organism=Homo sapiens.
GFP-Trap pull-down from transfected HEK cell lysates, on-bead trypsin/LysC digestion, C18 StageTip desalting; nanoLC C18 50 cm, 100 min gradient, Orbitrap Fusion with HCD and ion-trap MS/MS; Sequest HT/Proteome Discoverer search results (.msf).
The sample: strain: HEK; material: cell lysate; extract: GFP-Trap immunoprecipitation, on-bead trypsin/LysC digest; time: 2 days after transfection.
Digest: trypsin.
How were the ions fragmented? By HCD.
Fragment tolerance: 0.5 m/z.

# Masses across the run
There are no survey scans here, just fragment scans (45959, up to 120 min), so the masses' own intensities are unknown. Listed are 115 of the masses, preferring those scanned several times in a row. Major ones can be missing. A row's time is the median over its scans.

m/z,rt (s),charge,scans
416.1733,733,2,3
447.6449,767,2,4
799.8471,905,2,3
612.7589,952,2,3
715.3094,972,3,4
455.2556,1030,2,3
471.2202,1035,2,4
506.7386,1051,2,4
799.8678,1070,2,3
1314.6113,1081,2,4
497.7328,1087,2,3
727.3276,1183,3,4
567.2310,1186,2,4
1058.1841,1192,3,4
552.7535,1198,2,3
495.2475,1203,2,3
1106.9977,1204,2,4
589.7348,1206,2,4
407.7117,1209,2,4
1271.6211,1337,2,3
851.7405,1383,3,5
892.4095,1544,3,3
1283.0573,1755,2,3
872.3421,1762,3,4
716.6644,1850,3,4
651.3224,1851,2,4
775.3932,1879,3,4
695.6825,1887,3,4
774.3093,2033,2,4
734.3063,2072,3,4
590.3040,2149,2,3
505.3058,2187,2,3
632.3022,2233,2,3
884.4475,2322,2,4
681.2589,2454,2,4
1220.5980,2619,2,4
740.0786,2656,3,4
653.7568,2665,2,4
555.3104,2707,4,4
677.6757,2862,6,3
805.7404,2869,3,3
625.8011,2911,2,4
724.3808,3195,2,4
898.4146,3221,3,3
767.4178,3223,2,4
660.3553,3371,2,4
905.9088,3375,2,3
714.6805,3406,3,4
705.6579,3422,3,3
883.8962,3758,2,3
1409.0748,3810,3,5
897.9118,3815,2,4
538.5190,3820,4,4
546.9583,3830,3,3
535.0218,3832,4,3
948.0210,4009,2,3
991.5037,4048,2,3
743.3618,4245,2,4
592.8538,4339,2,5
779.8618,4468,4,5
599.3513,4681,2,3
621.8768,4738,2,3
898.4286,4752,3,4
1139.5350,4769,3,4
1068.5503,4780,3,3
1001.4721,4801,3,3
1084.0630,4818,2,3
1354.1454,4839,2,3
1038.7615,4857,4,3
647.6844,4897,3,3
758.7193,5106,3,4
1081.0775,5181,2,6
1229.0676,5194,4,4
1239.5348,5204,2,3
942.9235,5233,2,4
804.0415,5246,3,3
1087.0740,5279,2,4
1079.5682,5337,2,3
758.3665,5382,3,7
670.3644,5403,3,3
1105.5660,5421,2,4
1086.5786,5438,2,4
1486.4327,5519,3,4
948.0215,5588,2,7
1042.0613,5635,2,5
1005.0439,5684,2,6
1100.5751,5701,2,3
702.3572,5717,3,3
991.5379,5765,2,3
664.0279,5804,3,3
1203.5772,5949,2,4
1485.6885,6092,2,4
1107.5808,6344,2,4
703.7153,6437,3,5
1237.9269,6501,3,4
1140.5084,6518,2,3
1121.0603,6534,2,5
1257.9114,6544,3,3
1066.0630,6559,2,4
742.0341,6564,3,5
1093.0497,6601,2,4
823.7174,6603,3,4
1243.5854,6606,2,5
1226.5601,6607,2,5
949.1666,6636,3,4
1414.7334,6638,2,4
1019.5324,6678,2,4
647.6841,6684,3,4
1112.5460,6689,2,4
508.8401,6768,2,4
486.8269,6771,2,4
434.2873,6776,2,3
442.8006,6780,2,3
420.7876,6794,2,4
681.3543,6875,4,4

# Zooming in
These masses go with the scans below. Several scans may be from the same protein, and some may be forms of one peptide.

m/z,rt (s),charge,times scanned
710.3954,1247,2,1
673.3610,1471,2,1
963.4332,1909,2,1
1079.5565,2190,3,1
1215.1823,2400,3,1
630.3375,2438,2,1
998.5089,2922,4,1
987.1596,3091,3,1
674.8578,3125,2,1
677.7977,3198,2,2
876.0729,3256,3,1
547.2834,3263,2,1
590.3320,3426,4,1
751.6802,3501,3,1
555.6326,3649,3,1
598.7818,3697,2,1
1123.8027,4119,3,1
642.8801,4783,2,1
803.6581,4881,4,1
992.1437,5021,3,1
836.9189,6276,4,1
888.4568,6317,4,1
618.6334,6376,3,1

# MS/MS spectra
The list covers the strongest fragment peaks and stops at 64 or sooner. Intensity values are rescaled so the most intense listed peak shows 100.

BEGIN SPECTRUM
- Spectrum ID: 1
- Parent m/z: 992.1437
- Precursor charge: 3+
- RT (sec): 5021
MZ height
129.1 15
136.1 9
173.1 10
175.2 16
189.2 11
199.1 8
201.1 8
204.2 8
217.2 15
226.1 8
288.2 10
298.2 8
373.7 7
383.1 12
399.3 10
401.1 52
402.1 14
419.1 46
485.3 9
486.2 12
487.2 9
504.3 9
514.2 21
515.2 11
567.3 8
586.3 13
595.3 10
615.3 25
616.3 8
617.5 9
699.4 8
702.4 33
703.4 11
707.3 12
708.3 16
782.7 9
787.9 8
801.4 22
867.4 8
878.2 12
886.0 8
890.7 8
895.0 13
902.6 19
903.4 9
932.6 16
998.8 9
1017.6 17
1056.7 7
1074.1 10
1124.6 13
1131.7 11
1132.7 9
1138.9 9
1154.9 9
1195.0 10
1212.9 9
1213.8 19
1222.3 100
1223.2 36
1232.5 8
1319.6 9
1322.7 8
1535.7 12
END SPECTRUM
Top hit: DTDSIPATMGHISLSESTNDTVSPVMIR
Conf.: confident
Also possible: none found
Protein: Coiled-coil domain-containing protein R3HCC1L (R3HCC1L, Q7Z5L2)
Fragment assignments:
y1 175.2
a2 189.2
b2-H2O 199.1
b2 217.2
y2 288.2
b4 or y3 419.1
a5 504.3
b5-H2O 514.2
y5 615.3
y5 isotope 616.3
y6 702.4
y6 isotope 703.4
y7 or b8 801.4
y8 902.6
y8 isotope 903.4
b9 932.6
y9 1017.6
y10 1131.7
y10 isotope 1132.7
y23++ 1222.3
y11 1232.5
y12 1319.6
y25++ 1322.7
y14 1535.7

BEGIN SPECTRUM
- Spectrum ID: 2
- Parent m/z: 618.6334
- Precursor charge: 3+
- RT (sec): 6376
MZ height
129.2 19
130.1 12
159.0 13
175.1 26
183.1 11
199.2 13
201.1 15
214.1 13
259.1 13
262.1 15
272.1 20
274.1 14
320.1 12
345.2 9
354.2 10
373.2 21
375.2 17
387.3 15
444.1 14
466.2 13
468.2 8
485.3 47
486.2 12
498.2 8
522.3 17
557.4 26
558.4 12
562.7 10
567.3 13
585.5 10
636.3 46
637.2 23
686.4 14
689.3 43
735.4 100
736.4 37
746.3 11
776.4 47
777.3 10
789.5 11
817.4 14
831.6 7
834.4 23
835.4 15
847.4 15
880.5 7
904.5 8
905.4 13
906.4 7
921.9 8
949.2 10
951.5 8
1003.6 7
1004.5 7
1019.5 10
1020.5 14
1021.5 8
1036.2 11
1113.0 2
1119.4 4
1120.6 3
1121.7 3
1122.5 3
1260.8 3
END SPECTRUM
Top hit: WLSDECTNAVVNFLSR
Conf.: probable
Also possible: none found
Protein: Enoyl-CoA delta isomerase 2 (ECI2, O75521)
Fragment assignments:
Imm-W 159.0
y1 175.1
y2 262.1
a2 272.1
y3 375.2
b3 387.3
b8-H2O++ 466.2
y4 522.3
y5 636.3
y5 isotope 637.2
y6 735.4
y6 isotope 736.4
b7-H2O or y7-NH3 817.4
b15-H2O++ 831.6
y7 834.4
y8 905.4
y8 isotope 906.4
b8 949.2
y9 1019.5
b9 1020.5
b9 isotope 1021.5
b10 1119.4

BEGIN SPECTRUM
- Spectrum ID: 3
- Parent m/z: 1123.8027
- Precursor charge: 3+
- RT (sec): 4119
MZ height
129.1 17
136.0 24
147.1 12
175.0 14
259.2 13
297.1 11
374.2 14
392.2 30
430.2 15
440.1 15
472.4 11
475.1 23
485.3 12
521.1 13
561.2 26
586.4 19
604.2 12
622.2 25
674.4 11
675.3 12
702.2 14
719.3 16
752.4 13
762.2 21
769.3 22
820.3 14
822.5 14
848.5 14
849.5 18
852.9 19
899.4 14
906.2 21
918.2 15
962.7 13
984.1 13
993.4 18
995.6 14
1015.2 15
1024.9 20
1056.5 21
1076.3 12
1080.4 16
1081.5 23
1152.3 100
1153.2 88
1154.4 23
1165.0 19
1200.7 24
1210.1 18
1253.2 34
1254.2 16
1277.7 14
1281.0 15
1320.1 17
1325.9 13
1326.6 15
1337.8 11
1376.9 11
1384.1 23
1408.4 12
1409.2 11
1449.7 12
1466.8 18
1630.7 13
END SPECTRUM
Top hit: SGNDTEDFSNPSACSDIYGESISSHFTESTGK
Conf.: probable
Also possible: none found
Protein: Coiled-coil domain-containing protein R3HCC1L (R3HCC1L, Q7Z5L2)
Fragment assignments:
y1-H2O 129.1
Imm-Y 136.0
y1 147.1
b3 259.2
y4-H2O or b4 374.2
y4 392.2
b5 475.1
y5 521.1
b6 604.2
y6 622.2
b7-NH3 702.2
b7 719.3
y7 769.3
y9 993.4
y19++ 1024.9
y10 1080.4
y22++ 1152.3
y25++ 1326.6
b14-NH3 1408.4
y14 1466.8

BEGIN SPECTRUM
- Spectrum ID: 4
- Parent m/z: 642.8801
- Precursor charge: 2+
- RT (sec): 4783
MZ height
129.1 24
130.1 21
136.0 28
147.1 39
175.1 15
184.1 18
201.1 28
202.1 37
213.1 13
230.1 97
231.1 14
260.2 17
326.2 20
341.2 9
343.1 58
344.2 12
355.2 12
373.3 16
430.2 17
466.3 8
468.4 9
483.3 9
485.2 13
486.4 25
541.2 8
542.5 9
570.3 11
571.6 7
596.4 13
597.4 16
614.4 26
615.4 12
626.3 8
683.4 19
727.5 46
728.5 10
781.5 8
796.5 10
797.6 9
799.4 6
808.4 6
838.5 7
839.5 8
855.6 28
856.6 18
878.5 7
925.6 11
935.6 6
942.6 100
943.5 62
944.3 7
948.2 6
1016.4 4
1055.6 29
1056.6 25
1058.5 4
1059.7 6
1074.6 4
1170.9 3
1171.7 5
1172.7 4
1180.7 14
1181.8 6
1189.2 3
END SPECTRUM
Top hit: NDLSQLQLLIK
Conf.: confident
Also possible: none found
Protein: Swi5-dependent recombination DNA repair protein 1 homolog (SFR1, Q86XK3)
Fragment assignments:
y1-H2O 129.1
y1 147.1
a2 202.1
b2-NH3 213.1
b2 230.1
y2 260.2
b3-NH3 326.2
b3 343.1
y3-H2O 355.2
y3 373.3
b4 430.2
y4-H2O 468.4
y4 486.4
b5-NH3 541.2
y5-H2O 596.4
y5-NH3 597.4
y5 614.4
y5 isotope 615.4
y6 727.5
y6 isotope 728.5
b7 799.4
y7-NH3 838.5
y7 855.6
y7 isotope 856.6
y8 942.6
y8 isotope 943.5
y9 1055.6
y10 1170.9

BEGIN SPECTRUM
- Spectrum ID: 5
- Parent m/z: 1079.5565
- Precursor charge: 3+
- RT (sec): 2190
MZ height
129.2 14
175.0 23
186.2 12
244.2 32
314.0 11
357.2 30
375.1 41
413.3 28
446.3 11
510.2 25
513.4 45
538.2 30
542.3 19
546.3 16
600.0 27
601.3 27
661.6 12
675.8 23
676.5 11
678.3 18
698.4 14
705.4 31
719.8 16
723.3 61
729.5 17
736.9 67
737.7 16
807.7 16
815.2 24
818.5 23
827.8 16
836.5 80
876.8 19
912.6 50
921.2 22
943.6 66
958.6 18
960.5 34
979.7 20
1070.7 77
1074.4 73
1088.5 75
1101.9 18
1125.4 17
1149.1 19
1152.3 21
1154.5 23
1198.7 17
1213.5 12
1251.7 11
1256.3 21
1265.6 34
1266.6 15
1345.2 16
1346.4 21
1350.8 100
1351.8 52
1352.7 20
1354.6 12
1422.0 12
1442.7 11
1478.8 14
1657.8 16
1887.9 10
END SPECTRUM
Top hit: RGTTESKEVLSQGQQQ[Deamidated]GAPNAGVITNAPLQR
Conf.: unlikely
Also possible: RGTTESKEVLSQ[Deamidated]GQQQGAPNAGVITNAPLQR (unlikely); R[Deamidated]GTTESKEVLSQGQQQGAPNAGVITNAPLQR (unlikely); RGTTESKEVLSQGQQQGAPNAGVITNAPLQR with an M+1 precursor (unlikely)
Protein: Coiled-coil domain-containing protein R3HCC1L (R3HCC1L, Q7Z5L2), if the peptide is right
Fragment assignments (best match):
a1 129.2
y1 175.0
a2 186.2
y4 513.4
y6 698.4
y8 912.6
a9 or y19++ 960.5
y22++ 1125.4
y13 1350.8
y13 isotope 1351.8
y14 1422.0
y15 1478.8

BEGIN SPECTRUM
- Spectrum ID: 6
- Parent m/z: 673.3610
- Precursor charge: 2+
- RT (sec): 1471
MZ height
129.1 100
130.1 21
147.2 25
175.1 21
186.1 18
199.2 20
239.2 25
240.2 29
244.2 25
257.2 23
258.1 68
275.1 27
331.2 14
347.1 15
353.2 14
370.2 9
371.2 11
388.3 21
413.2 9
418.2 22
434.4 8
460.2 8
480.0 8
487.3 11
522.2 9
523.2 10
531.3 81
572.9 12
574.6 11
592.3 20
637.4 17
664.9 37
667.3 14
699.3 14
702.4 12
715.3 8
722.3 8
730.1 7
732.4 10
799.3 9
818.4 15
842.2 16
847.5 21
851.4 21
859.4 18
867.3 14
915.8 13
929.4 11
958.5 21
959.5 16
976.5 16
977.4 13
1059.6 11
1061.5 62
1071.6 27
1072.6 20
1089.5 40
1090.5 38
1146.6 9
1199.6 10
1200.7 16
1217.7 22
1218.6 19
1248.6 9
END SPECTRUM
Top hit: KQLECEQVLQK
Conf.: probable
Also possible: none found
Protein: tRNA (uracil-5-)-methyltransferase homolog A (TRMT2A, Q8IZ69)
Fragment assignments:
y1-H2O 129.1
y1 147.2
b2-H2O 239.2
b2-NH3 240.2
b2 257.2
y2-NH3 258.1
y2 275.1
b3-NH3 353.2
b3 370.2
y3-NH3 371.2
y3 388.3
y4 487.3
y7 847.5
b7 859.4
b8 958.5
b8 isotope 959.5
y8 976.5
b9 1071.6
y9 1089.5
b10 1199.6
y10 1217.7
y10 isotope 1218.6

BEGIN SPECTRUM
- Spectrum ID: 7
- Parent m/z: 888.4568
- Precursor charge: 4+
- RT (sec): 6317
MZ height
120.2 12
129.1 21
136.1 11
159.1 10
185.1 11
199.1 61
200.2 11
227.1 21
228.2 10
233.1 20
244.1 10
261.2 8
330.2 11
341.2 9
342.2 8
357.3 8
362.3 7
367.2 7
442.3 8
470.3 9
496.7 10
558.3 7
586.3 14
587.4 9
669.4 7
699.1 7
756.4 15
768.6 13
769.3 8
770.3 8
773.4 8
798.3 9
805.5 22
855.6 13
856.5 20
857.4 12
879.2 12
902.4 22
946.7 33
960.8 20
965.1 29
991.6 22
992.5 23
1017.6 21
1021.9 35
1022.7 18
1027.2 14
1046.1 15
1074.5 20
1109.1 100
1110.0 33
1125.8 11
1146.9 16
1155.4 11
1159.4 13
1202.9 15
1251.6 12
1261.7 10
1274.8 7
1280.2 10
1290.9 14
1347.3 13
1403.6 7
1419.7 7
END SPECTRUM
Top hit: IICSAGLSLLAEERQENLPDEIYHVYSFALR with an M+1 precursor
Conf.: possible
Also possible: IICSAGLSLLAEERQEN[+0.9840]LPDEIYHVYSFALR (unlikely); IICSAGLSLLAEERQ[+0.9840]ENLPDEIYHVYSFALR (unlikely)
Protein: N-terminal Xaa-Pro-Lys N-methyltransferase 1 (NTMT1, Q9BV86)
Fragment assignments (best match):
Imm-F 120.2
Imm-Y 136.1
a2 199.1
b2 227.1
b3 330.2
y3-H2O 341.2
b5-H2O 470.3
y8++ 496.7
y6 756.4
y13++ 805.5
y7 855.6
y24+++ 965.1
y8 992.5
y26+++ 1021.9
y28+++ 1074.5
y18++ 1125.8
y9 1155.4
y10-NH3 1251.6
y23++ 1403.6

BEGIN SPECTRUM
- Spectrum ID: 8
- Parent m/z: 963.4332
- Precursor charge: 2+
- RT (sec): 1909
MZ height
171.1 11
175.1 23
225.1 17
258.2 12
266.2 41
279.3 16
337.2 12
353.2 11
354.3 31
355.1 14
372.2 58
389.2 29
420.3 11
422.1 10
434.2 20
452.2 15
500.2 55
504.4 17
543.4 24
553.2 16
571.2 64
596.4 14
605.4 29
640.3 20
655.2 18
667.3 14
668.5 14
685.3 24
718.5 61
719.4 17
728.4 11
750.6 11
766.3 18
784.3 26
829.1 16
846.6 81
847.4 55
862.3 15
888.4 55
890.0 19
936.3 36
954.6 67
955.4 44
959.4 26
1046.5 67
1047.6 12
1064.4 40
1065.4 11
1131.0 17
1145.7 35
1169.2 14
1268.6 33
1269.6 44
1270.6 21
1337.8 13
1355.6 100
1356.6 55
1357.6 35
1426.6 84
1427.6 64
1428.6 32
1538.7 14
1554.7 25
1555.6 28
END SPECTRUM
Top hit: FSHQASGFQCDLTTNNR
Conf.: probable
Also possible: none found
Protein: Poly(A) RNA polymerase, mitochondrial (MTPAP, Q9NVV4)
Fragment assignments:
y1 175.1
b3 372.2
b4 500.2
y4 504.4
b5-H2O 553.2
b5 571.2
y5 605.4
b6-H2O 640.3
y6 718.5
y6 isotope 719.4
y15++ 846.6
b8 862.3
y16++ 890.0
y8 936.3
p-H2O++ 954.6
y9 1064.4
y9 isotope 1065.4
y11 1268.6
y12 1355.6
y12 isotope 1356.6
y13 1426.6
y13 isotope 1427.6
y14 1554.7
y14 isotope 1555.6

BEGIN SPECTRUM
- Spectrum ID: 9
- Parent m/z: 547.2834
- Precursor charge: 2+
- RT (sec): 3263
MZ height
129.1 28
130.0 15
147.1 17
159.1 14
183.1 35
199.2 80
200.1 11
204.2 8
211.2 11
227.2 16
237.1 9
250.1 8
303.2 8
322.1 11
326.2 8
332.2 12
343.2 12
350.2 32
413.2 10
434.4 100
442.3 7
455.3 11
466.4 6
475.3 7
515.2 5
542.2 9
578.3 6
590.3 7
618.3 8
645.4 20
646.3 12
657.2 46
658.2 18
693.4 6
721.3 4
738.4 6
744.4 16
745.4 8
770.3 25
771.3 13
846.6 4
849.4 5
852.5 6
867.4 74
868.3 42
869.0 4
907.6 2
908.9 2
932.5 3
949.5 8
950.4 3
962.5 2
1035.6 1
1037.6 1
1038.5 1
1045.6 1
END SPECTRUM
Top hit: LIPIDEYCK
Conf.: probable
Also possible: none found
Protein: SH3 and PX domain-containing protein 2B (SH3PXD2B, A1X283)
Fragment assignments:
y1-H2O 129.1
y1 147.1
a2 199.2
b2 227.2
y2 250.1
y3 413.2
y7++ 434.4
y4 542.2
y5 657.2
y5 isotope 658.2
y6 770.3
y6 isotope 771.3
y7-H2O 849.4
y7 867.4
y7 isotope 868.3
y8-H2O 962.5

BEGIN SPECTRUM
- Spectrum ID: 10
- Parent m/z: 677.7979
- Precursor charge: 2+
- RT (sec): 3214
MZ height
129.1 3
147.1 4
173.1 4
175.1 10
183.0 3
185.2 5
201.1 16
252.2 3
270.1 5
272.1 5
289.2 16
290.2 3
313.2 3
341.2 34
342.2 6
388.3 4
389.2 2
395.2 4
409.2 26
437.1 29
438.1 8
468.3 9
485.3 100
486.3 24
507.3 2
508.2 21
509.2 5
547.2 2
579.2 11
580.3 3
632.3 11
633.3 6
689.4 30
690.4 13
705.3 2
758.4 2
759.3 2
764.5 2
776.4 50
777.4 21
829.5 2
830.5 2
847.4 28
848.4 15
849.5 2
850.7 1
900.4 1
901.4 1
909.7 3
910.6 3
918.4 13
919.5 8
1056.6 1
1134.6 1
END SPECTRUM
Top hit: no confident match

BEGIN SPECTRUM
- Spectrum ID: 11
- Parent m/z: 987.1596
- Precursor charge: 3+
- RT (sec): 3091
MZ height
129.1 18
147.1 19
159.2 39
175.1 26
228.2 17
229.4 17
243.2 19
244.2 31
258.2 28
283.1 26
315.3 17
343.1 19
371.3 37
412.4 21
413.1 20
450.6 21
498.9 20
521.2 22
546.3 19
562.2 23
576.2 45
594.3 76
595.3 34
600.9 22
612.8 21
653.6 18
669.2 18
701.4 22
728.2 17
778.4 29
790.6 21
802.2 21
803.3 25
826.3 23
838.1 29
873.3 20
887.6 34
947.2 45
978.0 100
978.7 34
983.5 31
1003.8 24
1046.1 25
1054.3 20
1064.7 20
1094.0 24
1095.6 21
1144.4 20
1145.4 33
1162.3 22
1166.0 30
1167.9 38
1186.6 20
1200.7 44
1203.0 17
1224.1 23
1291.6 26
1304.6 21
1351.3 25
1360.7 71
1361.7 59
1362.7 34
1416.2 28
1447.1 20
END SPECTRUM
Top hit: QEIQEGQINIAMASASSPASSGGSGKLPSR with an M+1 precursor
Conf.: possible
Also possible: none found
Protein: BRCA1-associated protein (BRAP, Q7Z569), if the peptide is right
Fragment assignments:
y1 175.1
b2 258.2
a3 or b6++ 343.1
b3 371.3
y13++ 600.9
y23-H2O++ 1064.7
y25++ 1166.0
y13 1200.7
y28++ 1351.3
y29++ 1416.2

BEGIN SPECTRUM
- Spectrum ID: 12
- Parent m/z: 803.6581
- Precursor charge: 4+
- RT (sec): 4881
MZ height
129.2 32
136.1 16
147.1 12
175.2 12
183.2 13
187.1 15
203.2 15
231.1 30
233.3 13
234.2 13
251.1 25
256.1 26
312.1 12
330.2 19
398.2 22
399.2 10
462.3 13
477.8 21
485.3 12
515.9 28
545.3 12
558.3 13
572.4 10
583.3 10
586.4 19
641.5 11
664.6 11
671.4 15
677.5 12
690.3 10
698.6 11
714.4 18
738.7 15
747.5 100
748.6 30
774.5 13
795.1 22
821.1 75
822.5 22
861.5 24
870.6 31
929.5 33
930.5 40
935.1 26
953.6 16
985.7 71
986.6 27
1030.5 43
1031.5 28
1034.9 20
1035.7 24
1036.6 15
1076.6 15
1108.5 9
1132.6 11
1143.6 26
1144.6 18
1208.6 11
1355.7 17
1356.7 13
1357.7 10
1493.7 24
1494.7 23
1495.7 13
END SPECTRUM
Top hit: KLTAGEACAQGLVTEVFPDSTFQKEVWTR
Conf.: probable
Also possible: none found
Protein: Enoyl-CoA delta isomerase 2 (ECI2, O75521)
Fragment assignments:
y1 175.2
y3 462.3
b11++ 515.9
b12++ or a6 572.4
b6-NH3 583.3
y10++ 641.5
b7 671.4
y5 690.3
y12++ or y19+++ 747.5
b8 774.5
y13++ 821.1
y14++ 870.6
y7-NH3 929.5
y15++ 935.1
y16++ 985.7
b11 1030.5
b11 isotope 1031.5
y17++ 1034.9
y8-NH3 1076.6
b12 1143.6
b12 isotope 1144.6
y12 1493.7
y12 isotope 1494.7

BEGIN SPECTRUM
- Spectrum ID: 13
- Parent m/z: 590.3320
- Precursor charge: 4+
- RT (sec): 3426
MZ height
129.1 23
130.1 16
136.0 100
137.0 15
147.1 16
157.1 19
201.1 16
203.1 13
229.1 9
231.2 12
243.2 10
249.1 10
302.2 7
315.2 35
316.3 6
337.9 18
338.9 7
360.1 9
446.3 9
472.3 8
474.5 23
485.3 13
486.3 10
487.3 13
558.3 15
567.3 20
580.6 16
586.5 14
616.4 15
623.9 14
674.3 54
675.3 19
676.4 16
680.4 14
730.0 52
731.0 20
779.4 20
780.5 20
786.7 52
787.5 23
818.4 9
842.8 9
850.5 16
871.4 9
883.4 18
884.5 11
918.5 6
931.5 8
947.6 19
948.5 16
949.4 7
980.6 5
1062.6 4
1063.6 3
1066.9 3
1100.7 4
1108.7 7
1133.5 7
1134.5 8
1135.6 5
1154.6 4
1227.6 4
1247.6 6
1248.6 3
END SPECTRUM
Top hit: TEQLRGPTPKPPGVILPMMPAK
Conf.: confident
Also possible: none found
Protein: SH3 and PX domain-containing protein 2B (SH3PXD2B, A1X283)
Fragment assignments:
y1-H2O 129.1
y1 147.1
y2-NH3 201.1
a2 203.1
b2 231.2
y3 315.2
y6++ 337.9
y4 446.3
b4 472.3
y6 674.3
y6 isotope 675.3
b13++ 680.4
b14++ 730.0
b15++ 786.7
b16++ 842.8
b8 883.4
b8 isotope 884.5
b9 980.6
b10 1108.7

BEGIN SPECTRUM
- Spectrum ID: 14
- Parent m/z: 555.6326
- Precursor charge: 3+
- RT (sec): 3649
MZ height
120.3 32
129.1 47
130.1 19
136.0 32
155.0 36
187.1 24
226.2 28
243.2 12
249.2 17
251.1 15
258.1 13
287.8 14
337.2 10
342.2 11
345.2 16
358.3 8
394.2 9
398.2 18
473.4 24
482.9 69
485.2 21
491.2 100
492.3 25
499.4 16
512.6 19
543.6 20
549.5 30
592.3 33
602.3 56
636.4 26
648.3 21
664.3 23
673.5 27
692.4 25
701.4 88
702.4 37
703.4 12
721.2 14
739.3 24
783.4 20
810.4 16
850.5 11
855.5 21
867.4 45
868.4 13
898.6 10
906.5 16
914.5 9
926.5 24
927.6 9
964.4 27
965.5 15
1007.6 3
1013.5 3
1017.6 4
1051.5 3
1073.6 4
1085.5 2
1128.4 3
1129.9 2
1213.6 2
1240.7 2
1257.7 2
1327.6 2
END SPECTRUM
Top hit: KGVLFGVPGAFTPGCSK
Conf.: probable
Also possible: none found
Protein: Peroxiredoxin-5, mitochondrial (PRDX5, P30044)
Fragment assignments:
Imm-F 120.3
y1-H2O 129.1
y3 337.2
y4 394.2
b4 398.2
y10++ 482.9
y5 491.2
y5 isotope 492.3
y6 592.3
b6 602.3
b13++ 636.4
a7 673.5
b7 701.4
b7 isotope 702.4
y7 739.3
y8 810.4
b9 855.5
y9 867.4
y9 isotope 868.4
b10 926.5
b10 isotope 927.6
y10 964.4
y10 isotope 965.5
b11 1073.6

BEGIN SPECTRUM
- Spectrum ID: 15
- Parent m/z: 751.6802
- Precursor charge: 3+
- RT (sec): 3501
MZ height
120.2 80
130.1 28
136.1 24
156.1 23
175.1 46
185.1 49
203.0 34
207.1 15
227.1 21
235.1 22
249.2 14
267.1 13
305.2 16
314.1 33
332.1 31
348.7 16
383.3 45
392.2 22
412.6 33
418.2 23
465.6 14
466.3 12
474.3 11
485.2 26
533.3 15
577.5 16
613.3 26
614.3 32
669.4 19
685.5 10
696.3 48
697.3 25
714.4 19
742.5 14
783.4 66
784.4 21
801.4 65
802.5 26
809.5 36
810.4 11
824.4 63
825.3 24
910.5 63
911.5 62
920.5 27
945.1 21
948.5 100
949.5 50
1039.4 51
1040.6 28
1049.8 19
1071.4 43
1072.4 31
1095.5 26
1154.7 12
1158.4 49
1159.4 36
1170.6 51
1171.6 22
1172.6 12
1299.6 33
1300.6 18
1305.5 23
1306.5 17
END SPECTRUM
Top hit: RALASNTSFFSGCSPIEEEAH
Conf.: probable
Also possible: none found
Protein: Chromosome-associated kinesin KIF4A (KIF4A, O95239) (or a close relative)
Fragment assignments:
Imm-F 120.2
y1 156.1
y2 227.1
y4 485.2
b6 613.3
y5 614.3
b7 714.4
b8-H2O 783.4
b8 801.4
b8 isotope 802.5
y7 824.4
y7 isotope 825.3
y8 911.5
a9 920.5
b9 948.5
b20++ 1049.8
y10 1071.4
y10 isotope 1072.4
b10 1095.5
y11 1158.4
y11 isotope 1159.4
y12 1305.5
y12 isotope 1306.5

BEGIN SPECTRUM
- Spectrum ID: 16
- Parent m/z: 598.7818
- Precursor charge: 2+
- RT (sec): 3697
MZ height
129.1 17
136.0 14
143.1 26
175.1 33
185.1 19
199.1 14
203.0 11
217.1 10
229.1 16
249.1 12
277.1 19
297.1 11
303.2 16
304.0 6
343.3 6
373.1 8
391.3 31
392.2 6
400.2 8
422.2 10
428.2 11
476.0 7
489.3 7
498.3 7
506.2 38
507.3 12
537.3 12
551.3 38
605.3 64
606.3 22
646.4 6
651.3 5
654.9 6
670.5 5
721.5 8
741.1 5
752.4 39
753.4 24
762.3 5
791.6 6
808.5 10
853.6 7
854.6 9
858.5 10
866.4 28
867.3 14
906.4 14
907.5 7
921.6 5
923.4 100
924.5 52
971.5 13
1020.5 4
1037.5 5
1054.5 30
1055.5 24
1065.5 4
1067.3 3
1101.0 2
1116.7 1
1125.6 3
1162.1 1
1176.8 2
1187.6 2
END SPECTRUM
Top hit: AAMGNFVDLCR
Conf.: probable
Also possible: none found
Protein: tRNA (uracil-5-)-methyltransferase homolog A (TRMT2A, Q8IZ69)
Fragment assignments:
b2 143.1
y1 175.1
a4 or y5++ 303.2
y3-H2O 373.1
y3 391.3
y3 isotope 392.2
b5-NH3 428.2
y4-NH3 489.3
y4 506.2
y4 isotope 507.3
y5 605.3
y5 isotope 606.3
y6 752.4
y6 isotope 753.4
y7 866.4
y7 isotope 867.3
y8-NH3 906.4
y8-NH3 isotope 907.5
y8 923.4
y8 isotope 924.5
y9-NH3 1037.5
y9 1054.5
y9 isotope 1055.5
y10 1125.6

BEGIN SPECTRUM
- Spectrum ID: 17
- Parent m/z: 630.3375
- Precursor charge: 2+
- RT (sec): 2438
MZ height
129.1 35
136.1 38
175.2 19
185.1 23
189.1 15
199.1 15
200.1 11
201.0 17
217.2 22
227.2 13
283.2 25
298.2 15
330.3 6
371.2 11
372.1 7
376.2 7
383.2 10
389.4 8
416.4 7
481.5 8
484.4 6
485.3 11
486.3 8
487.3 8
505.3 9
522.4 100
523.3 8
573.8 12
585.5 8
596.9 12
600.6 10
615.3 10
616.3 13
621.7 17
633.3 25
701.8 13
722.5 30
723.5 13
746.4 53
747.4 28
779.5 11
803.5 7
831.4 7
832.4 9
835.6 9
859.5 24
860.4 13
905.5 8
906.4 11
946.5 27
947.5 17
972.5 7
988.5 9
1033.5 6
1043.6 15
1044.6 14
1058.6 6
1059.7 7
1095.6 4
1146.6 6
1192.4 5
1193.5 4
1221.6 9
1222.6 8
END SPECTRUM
Top hit: LCPSLIQESAAK
Conf.: probable
Also possible: none found
Protein: tRNA-dihydrouridine(47) synthase [NAD(P)(+)]-like (DUS3L, Q96G46)
Fragment assignments:
y1-H2O 129.1
a2 189.1
b2-H2O 199.1
b2 217.2
y4 376.2
b4-H2O 383.2
y5-H2O 487.3
y5 505.3
y10++ 522.4
y11++ 573.8
y6-H2O 615.3
y6-NH3 616.3
y6 633.3
y7 746.4
y7 isotope 747.4
y8 859.5
y8 isotope 860.4
y9 946.5
y9 isotope 947.5
y10 1043.6
b11-H2O 1095.6
y11 1146.6

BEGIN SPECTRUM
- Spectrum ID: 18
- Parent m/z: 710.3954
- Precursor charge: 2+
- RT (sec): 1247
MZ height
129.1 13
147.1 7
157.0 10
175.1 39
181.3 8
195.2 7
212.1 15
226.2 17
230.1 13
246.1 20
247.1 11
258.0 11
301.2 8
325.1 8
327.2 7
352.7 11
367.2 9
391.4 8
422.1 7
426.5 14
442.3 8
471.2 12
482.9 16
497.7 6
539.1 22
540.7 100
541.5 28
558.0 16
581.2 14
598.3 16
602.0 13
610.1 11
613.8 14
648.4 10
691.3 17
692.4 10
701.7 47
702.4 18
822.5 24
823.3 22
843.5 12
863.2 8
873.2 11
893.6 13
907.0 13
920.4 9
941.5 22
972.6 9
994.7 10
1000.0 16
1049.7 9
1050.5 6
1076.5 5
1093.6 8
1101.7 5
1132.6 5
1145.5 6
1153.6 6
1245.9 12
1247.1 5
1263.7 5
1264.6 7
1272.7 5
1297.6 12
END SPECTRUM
Top hit: RVAVPNGQPPSAAR
Conf.: probable
Also possible: none found
Protein: Trinucleotide repeat-containing gene 6B protein (TNRC6B, Q9UPQ9)
Fragment assignments:
a1 129.1
y1 175.1
y2 246.1
b3 327.2
y10++ 497.7
y6-NH3 581.2
y6 598.3
p-H2O++ 701.7
b8 822.5
y11-NH3 1076.5
y11 1093.6
y13 1263.7

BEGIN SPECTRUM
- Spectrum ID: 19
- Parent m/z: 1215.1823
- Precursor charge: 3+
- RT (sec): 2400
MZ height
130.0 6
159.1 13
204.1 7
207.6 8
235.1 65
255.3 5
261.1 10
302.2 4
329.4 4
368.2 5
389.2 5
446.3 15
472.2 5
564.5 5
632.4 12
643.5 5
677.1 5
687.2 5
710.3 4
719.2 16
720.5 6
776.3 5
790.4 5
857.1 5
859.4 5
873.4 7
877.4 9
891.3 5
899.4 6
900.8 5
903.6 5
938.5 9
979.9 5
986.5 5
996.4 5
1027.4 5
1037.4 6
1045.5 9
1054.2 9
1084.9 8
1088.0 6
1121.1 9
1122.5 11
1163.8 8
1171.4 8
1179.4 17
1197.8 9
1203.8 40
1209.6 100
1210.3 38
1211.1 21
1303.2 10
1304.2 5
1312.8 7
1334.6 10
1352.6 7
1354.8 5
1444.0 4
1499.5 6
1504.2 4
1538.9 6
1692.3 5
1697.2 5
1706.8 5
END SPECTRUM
Top hit: HPSWEEEEDGGVWNTTGSQGSASSHNSASWGQGGK
Conf.: probable
Also possible: none found
Protein: Trinucleotide repeat-containing gene 6B protein (TNRC6B, Q9UPQ9)
Fragment assignments:
y1-NH3 130.0
Imm-W 159.1
y2 204.1
b2 235.1
y3 261.1
y4 389.2
y5 446.3
y6 632.4
y7 719.2
y8 790.4
y9-H2O 859.4
y9 877.4
b22++ 1171.4
b10-NH3 1179.4
b12-H2O 1334.6
b12 1352.6
y30++ 1504.2
b32++ 1692.3

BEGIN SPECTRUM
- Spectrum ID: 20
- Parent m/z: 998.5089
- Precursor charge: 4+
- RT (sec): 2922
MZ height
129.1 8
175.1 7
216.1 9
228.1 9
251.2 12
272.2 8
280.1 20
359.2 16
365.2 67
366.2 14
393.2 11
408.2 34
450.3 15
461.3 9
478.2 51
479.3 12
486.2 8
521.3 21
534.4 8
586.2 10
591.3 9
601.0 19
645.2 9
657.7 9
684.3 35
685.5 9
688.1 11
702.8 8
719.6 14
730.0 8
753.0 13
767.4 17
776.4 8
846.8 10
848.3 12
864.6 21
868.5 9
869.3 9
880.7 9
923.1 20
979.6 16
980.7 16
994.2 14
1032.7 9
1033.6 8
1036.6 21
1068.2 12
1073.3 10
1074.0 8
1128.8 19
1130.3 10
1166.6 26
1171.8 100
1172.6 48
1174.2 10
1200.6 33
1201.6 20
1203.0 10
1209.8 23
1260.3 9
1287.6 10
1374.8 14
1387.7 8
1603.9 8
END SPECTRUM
Top hit: INHLPAETRQEIQEGQINIAMASASSPASSGGSGKLPSR with an M+1 precursor
Conf.: probable
Also possible: none found
Protein: BRCA1-associated protein (BRAP, Q7Z569)
Fragment assignments:
y1 175.1
b2 228.1
y3 359.2
b3 365.2
b3 isotope 366.2
a4 450.3
b4-NH3 461.3
b4 478.2
b4 isotope 479.3
y13++ 601.0
y15++ 688.1
b16++ 923.1
b17++ 979.6
y11 or b9 1032.7
b18++ 1036.6
y23++ 1073.3
b20++ or y24-H2O++ 1128.8
y25++ 1166.6
y35+++ 1171.8
y13 1200.6
y13 isotope 1201.6
y14 1287.6
y15 or a12 1374.8
y18 1603.9

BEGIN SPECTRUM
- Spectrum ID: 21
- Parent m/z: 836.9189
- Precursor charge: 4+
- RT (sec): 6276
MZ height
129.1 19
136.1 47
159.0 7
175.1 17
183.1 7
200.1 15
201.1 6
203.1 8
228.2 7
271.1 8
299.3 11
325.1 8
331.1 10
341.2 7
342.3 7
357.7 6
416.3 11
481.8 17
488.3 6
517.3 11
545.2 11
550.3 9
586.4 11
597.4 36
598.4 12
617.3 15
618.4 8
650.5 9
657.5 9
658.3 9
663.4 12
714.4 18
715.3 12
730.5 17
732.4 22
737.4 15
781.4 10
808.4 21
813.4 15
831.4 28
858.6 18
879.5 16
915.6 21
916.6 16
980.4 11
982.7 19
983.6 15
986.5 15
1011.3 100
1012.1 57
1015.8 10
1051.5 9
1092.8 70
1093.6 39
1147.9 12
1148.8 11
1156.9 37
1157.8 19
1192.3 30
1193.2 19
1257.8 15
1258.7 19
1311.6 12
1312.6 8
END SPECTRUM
Top hit: QAAAYGLGVMAQYGGDNYRPFCTEALPLLVR
Conf.: probable
Also possible: none found
Protein: Importin-5 (IPO5, O00410)
Fragment assignments:
Imm-Y 136.1
y1 175.1
b2-NH3 183.1
b2 200.1
b3 271.1
y5++ 299.3
b4-NH3 325.1
b4 342.3
b9++ 416.3
b5-NH3 488.3
b6-NH3 545.2
y5 597.4
y5 isotope 598.4
b8-H2O 714.4
b8 732.4
y7 781.4
b9-H2O 813.4
b9 831.4
y17++ 982.7
y18++ 1011.3
y19++ 1092.8
y20++ 1156.9
y21++ 1192.3
y22++ 1257.8

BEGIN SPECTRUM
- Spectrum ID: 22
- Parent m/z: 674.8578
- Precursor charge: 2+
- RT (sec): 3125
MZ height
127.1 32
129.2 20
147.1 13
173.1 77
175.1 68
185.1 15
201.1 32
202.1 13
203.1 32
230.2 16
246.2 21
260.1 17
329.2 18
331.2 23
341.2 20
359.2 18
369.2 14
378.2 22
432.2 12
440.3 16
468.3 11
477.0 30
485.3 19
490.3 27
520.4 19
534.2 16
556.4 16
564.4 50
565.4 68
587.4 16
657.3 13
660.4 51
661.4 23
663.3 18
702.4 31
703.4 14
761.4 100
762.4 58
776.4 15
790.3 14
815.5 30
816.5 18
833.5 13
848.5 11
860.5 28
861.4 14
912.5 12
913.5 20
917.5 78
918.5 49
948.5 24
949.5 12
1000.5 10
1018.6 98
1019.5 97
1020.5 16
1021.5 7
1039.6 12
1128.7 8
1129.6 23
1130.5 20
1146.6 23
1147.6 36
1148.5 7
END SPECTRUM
Top hit: AMQTGVTGIMIAR
Conf.: confident
Also possible: none found
Protein: tRNA-dihydrouridine(47) synthase [NAD(P)(+)]-like (DUS3L, Q96G46)
Fragment assignments:
y1 or a2 175.1
b2-H2O 185.1
b2 203.1
y2 246.2
b3 331.2
y3-H2O 341.2
y3 359.2
b4 432.2
y4 490.3
y6 660.4
y6 isotope 661.4
y7 761.4
y7 isotope 762.4
y8 860.5
y8 isotope 861.4
y9 917.5
y9 isotope 918.5
y10-H2O 1000.5
y10 1018.6
y11-H2O 1128.7
y11-NH3 1129.6
y11-NH3 isotope 1130.5
y11 1146.6

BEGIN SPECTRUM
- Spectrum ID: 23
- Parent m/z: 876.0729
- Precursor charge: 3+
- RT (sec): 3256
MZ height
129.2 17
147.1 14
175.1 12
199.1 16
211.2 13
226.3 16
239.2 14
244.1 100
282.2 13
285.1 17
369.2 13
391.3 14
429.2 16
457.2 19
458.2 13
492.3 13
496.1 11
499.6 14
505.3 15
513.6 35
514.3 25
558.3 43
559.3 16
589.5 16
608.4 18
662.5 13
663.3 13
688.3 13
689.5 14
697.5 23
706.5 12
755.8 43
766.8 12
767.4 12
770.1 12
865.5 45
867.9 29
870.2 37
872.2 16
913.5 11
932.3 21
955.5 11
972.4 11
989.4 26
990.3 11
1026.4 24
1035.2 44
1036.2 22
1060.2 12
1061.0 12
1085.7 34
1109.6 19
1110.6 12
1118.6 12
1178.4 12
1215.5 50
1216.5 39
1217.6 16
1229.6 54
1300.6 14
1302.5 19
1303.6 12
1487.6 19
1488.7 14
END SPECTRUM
Top hit: ATFHTPFSHLGQSPEGCSSYTFPK
Conf.: probable
Also possible: none found
Protein: Enoyl-CoA delta isomerase 2 (ECI2, O75521)
Fragment assignments:
y1 147.1
y2 244.1
y3 391.3
b4 457.2
y4 492.3
b9++ 513.6
b5 558.3
b5 isotope 559.3
y11++ 608.4
b13-H2O++ 697.5
b13++ 706.5
p-H2O+++ 870.2
y8 932.3
y9-NH3 972.4
y9 989.4
y9 isotope 990.3
b9 1026.4
y19++ 1035.2
y20++ 1085.7
b21-H2O++ 1109.6
b21++ or y10 1118.6
y11 1215.5
y11 isotope 1216.5
y12 1302.5
y12 isotope 1303.6
y14 1487.6
y14 isotope 1488.7

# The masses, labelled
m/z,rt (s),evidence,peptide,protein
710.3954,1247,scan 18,RVAVPNGQPPSAAR,TNRC6B
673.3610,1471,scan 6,KQLECEQVLQK,TRMT2A
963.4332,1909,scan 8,FSHQASGFQCDLTTNNR,MTPAP
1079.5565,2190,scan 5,RGTTESKEVLSQGQQQ[Deamidated]GAPNAGVITNAPLQR (only a guess),"R3HCC1L, if the peptide is right"
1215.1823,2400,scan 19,HPSWEEEEDGGVWNTTGSQGSASSHNSASWGQGGK,TNRC6B
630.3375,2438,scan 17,LCPSLIQESAAK,DUS3L
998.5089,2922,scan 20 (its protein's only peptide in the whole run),INHLPAETRQEIQEGQINIAMASASSPASSGGSGKLPSR with an M+1 precursor,BRAP (rests on one peptide)
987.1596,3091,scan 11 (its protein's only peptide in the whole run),QEIQEGQINIAMASASSPASSGGSGKLPSR with an M+1 precursor (uncertain),"BRAP, if the peptide is right (rests on one peptide)"
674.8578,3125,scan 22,AMQTGVTGIMIAR,DUS3L
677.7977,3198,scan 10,unknown,-
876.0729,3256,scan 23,ATFHTPFSHLGQSPEGCSSYTFPK,ECI2
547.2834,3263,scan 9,LIPIDEYCK,SH3PXD2B
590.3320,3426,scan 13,TEQLRGPTPKPPGVILPMMPAK,SH3PXD2B
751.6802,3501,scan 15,RALASNTSFFSGCSPIEEEAH,KIF4A (or a close relative)
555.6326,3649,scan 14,KGVLFGVPGAFTPGCSK,PRDX5
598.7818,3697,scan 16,AAMGNFVDLCR,TRMT2A
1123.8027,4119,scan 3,SGNDTEDFSNPSACSDIYGESISSHFTESTGK,R3HCC1L
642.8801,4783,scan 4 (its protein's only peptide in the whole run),NDLSQLQLLIK,SFR1 (rests on one peptide)
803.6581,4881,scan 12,KLTAGEACAQGLVTEVFPDSTFQKEVWTR,ECI2
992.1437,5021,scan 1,DTDSIPATMGHISLSESTNDTVSPVMIR,R3HCC1L
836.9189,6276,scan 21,QAAAYGLGVMAQYGGDNYRPFCTEALPLLVR,IPO5
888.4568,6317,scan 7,IICSAGLSLLAEERQENLPDEIYHVYSFALR with an M+1 precursor (modification uncertain),NTMT1
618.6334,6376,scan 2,WLSDECTNAVVNFLSR,ECI2

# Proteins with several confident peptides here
- Scans 1 and 3: 2 peptides of Coiled-coil domain-containing protein R3HCC1L (R3HCC1L, Q7Z5L2). These scans cover residues 304-331 and 430-461 of its 792 residues. Scan 5 may belong here too.
- Scans 2, 12 and 23: 3 peptides of Enoyl-CoA delta isomerase 2 (ECI2, O75521). These scans cover residues 266-289, 305-333 and 375-390 of its 394 residues.
- Scans 6 and 16: 2 peptides of tRNA (uracil-5-)-methyltransferase homolog A (TRMT2A, Q8IZ69). These scans cover residues 187-197 and 542-552 of its 625 residues.
- Scans 9 and 13: 2 peptides of SH3 and PX domain-containing protein 2B (SH3PXD2B, A1X283). These scans cover residues 95-103 and 546-567 of its 911 residues.
- Scans 17 and 22: 2 peptides of tRNA-dihydrouridine(47) synthase [NAD(P)(+)]-like (DUS3L, Q96G46). These scans cover residues 123-134 and 509-521 of its 650 residues.
- Scans 18 and 19: 2 peptides of Trinucleotide repeat-containing gene 6B protein (TNRC6B, Q9UPQ9). These scans cover residues 72-85 and 1009-1043 of its 1833 residues.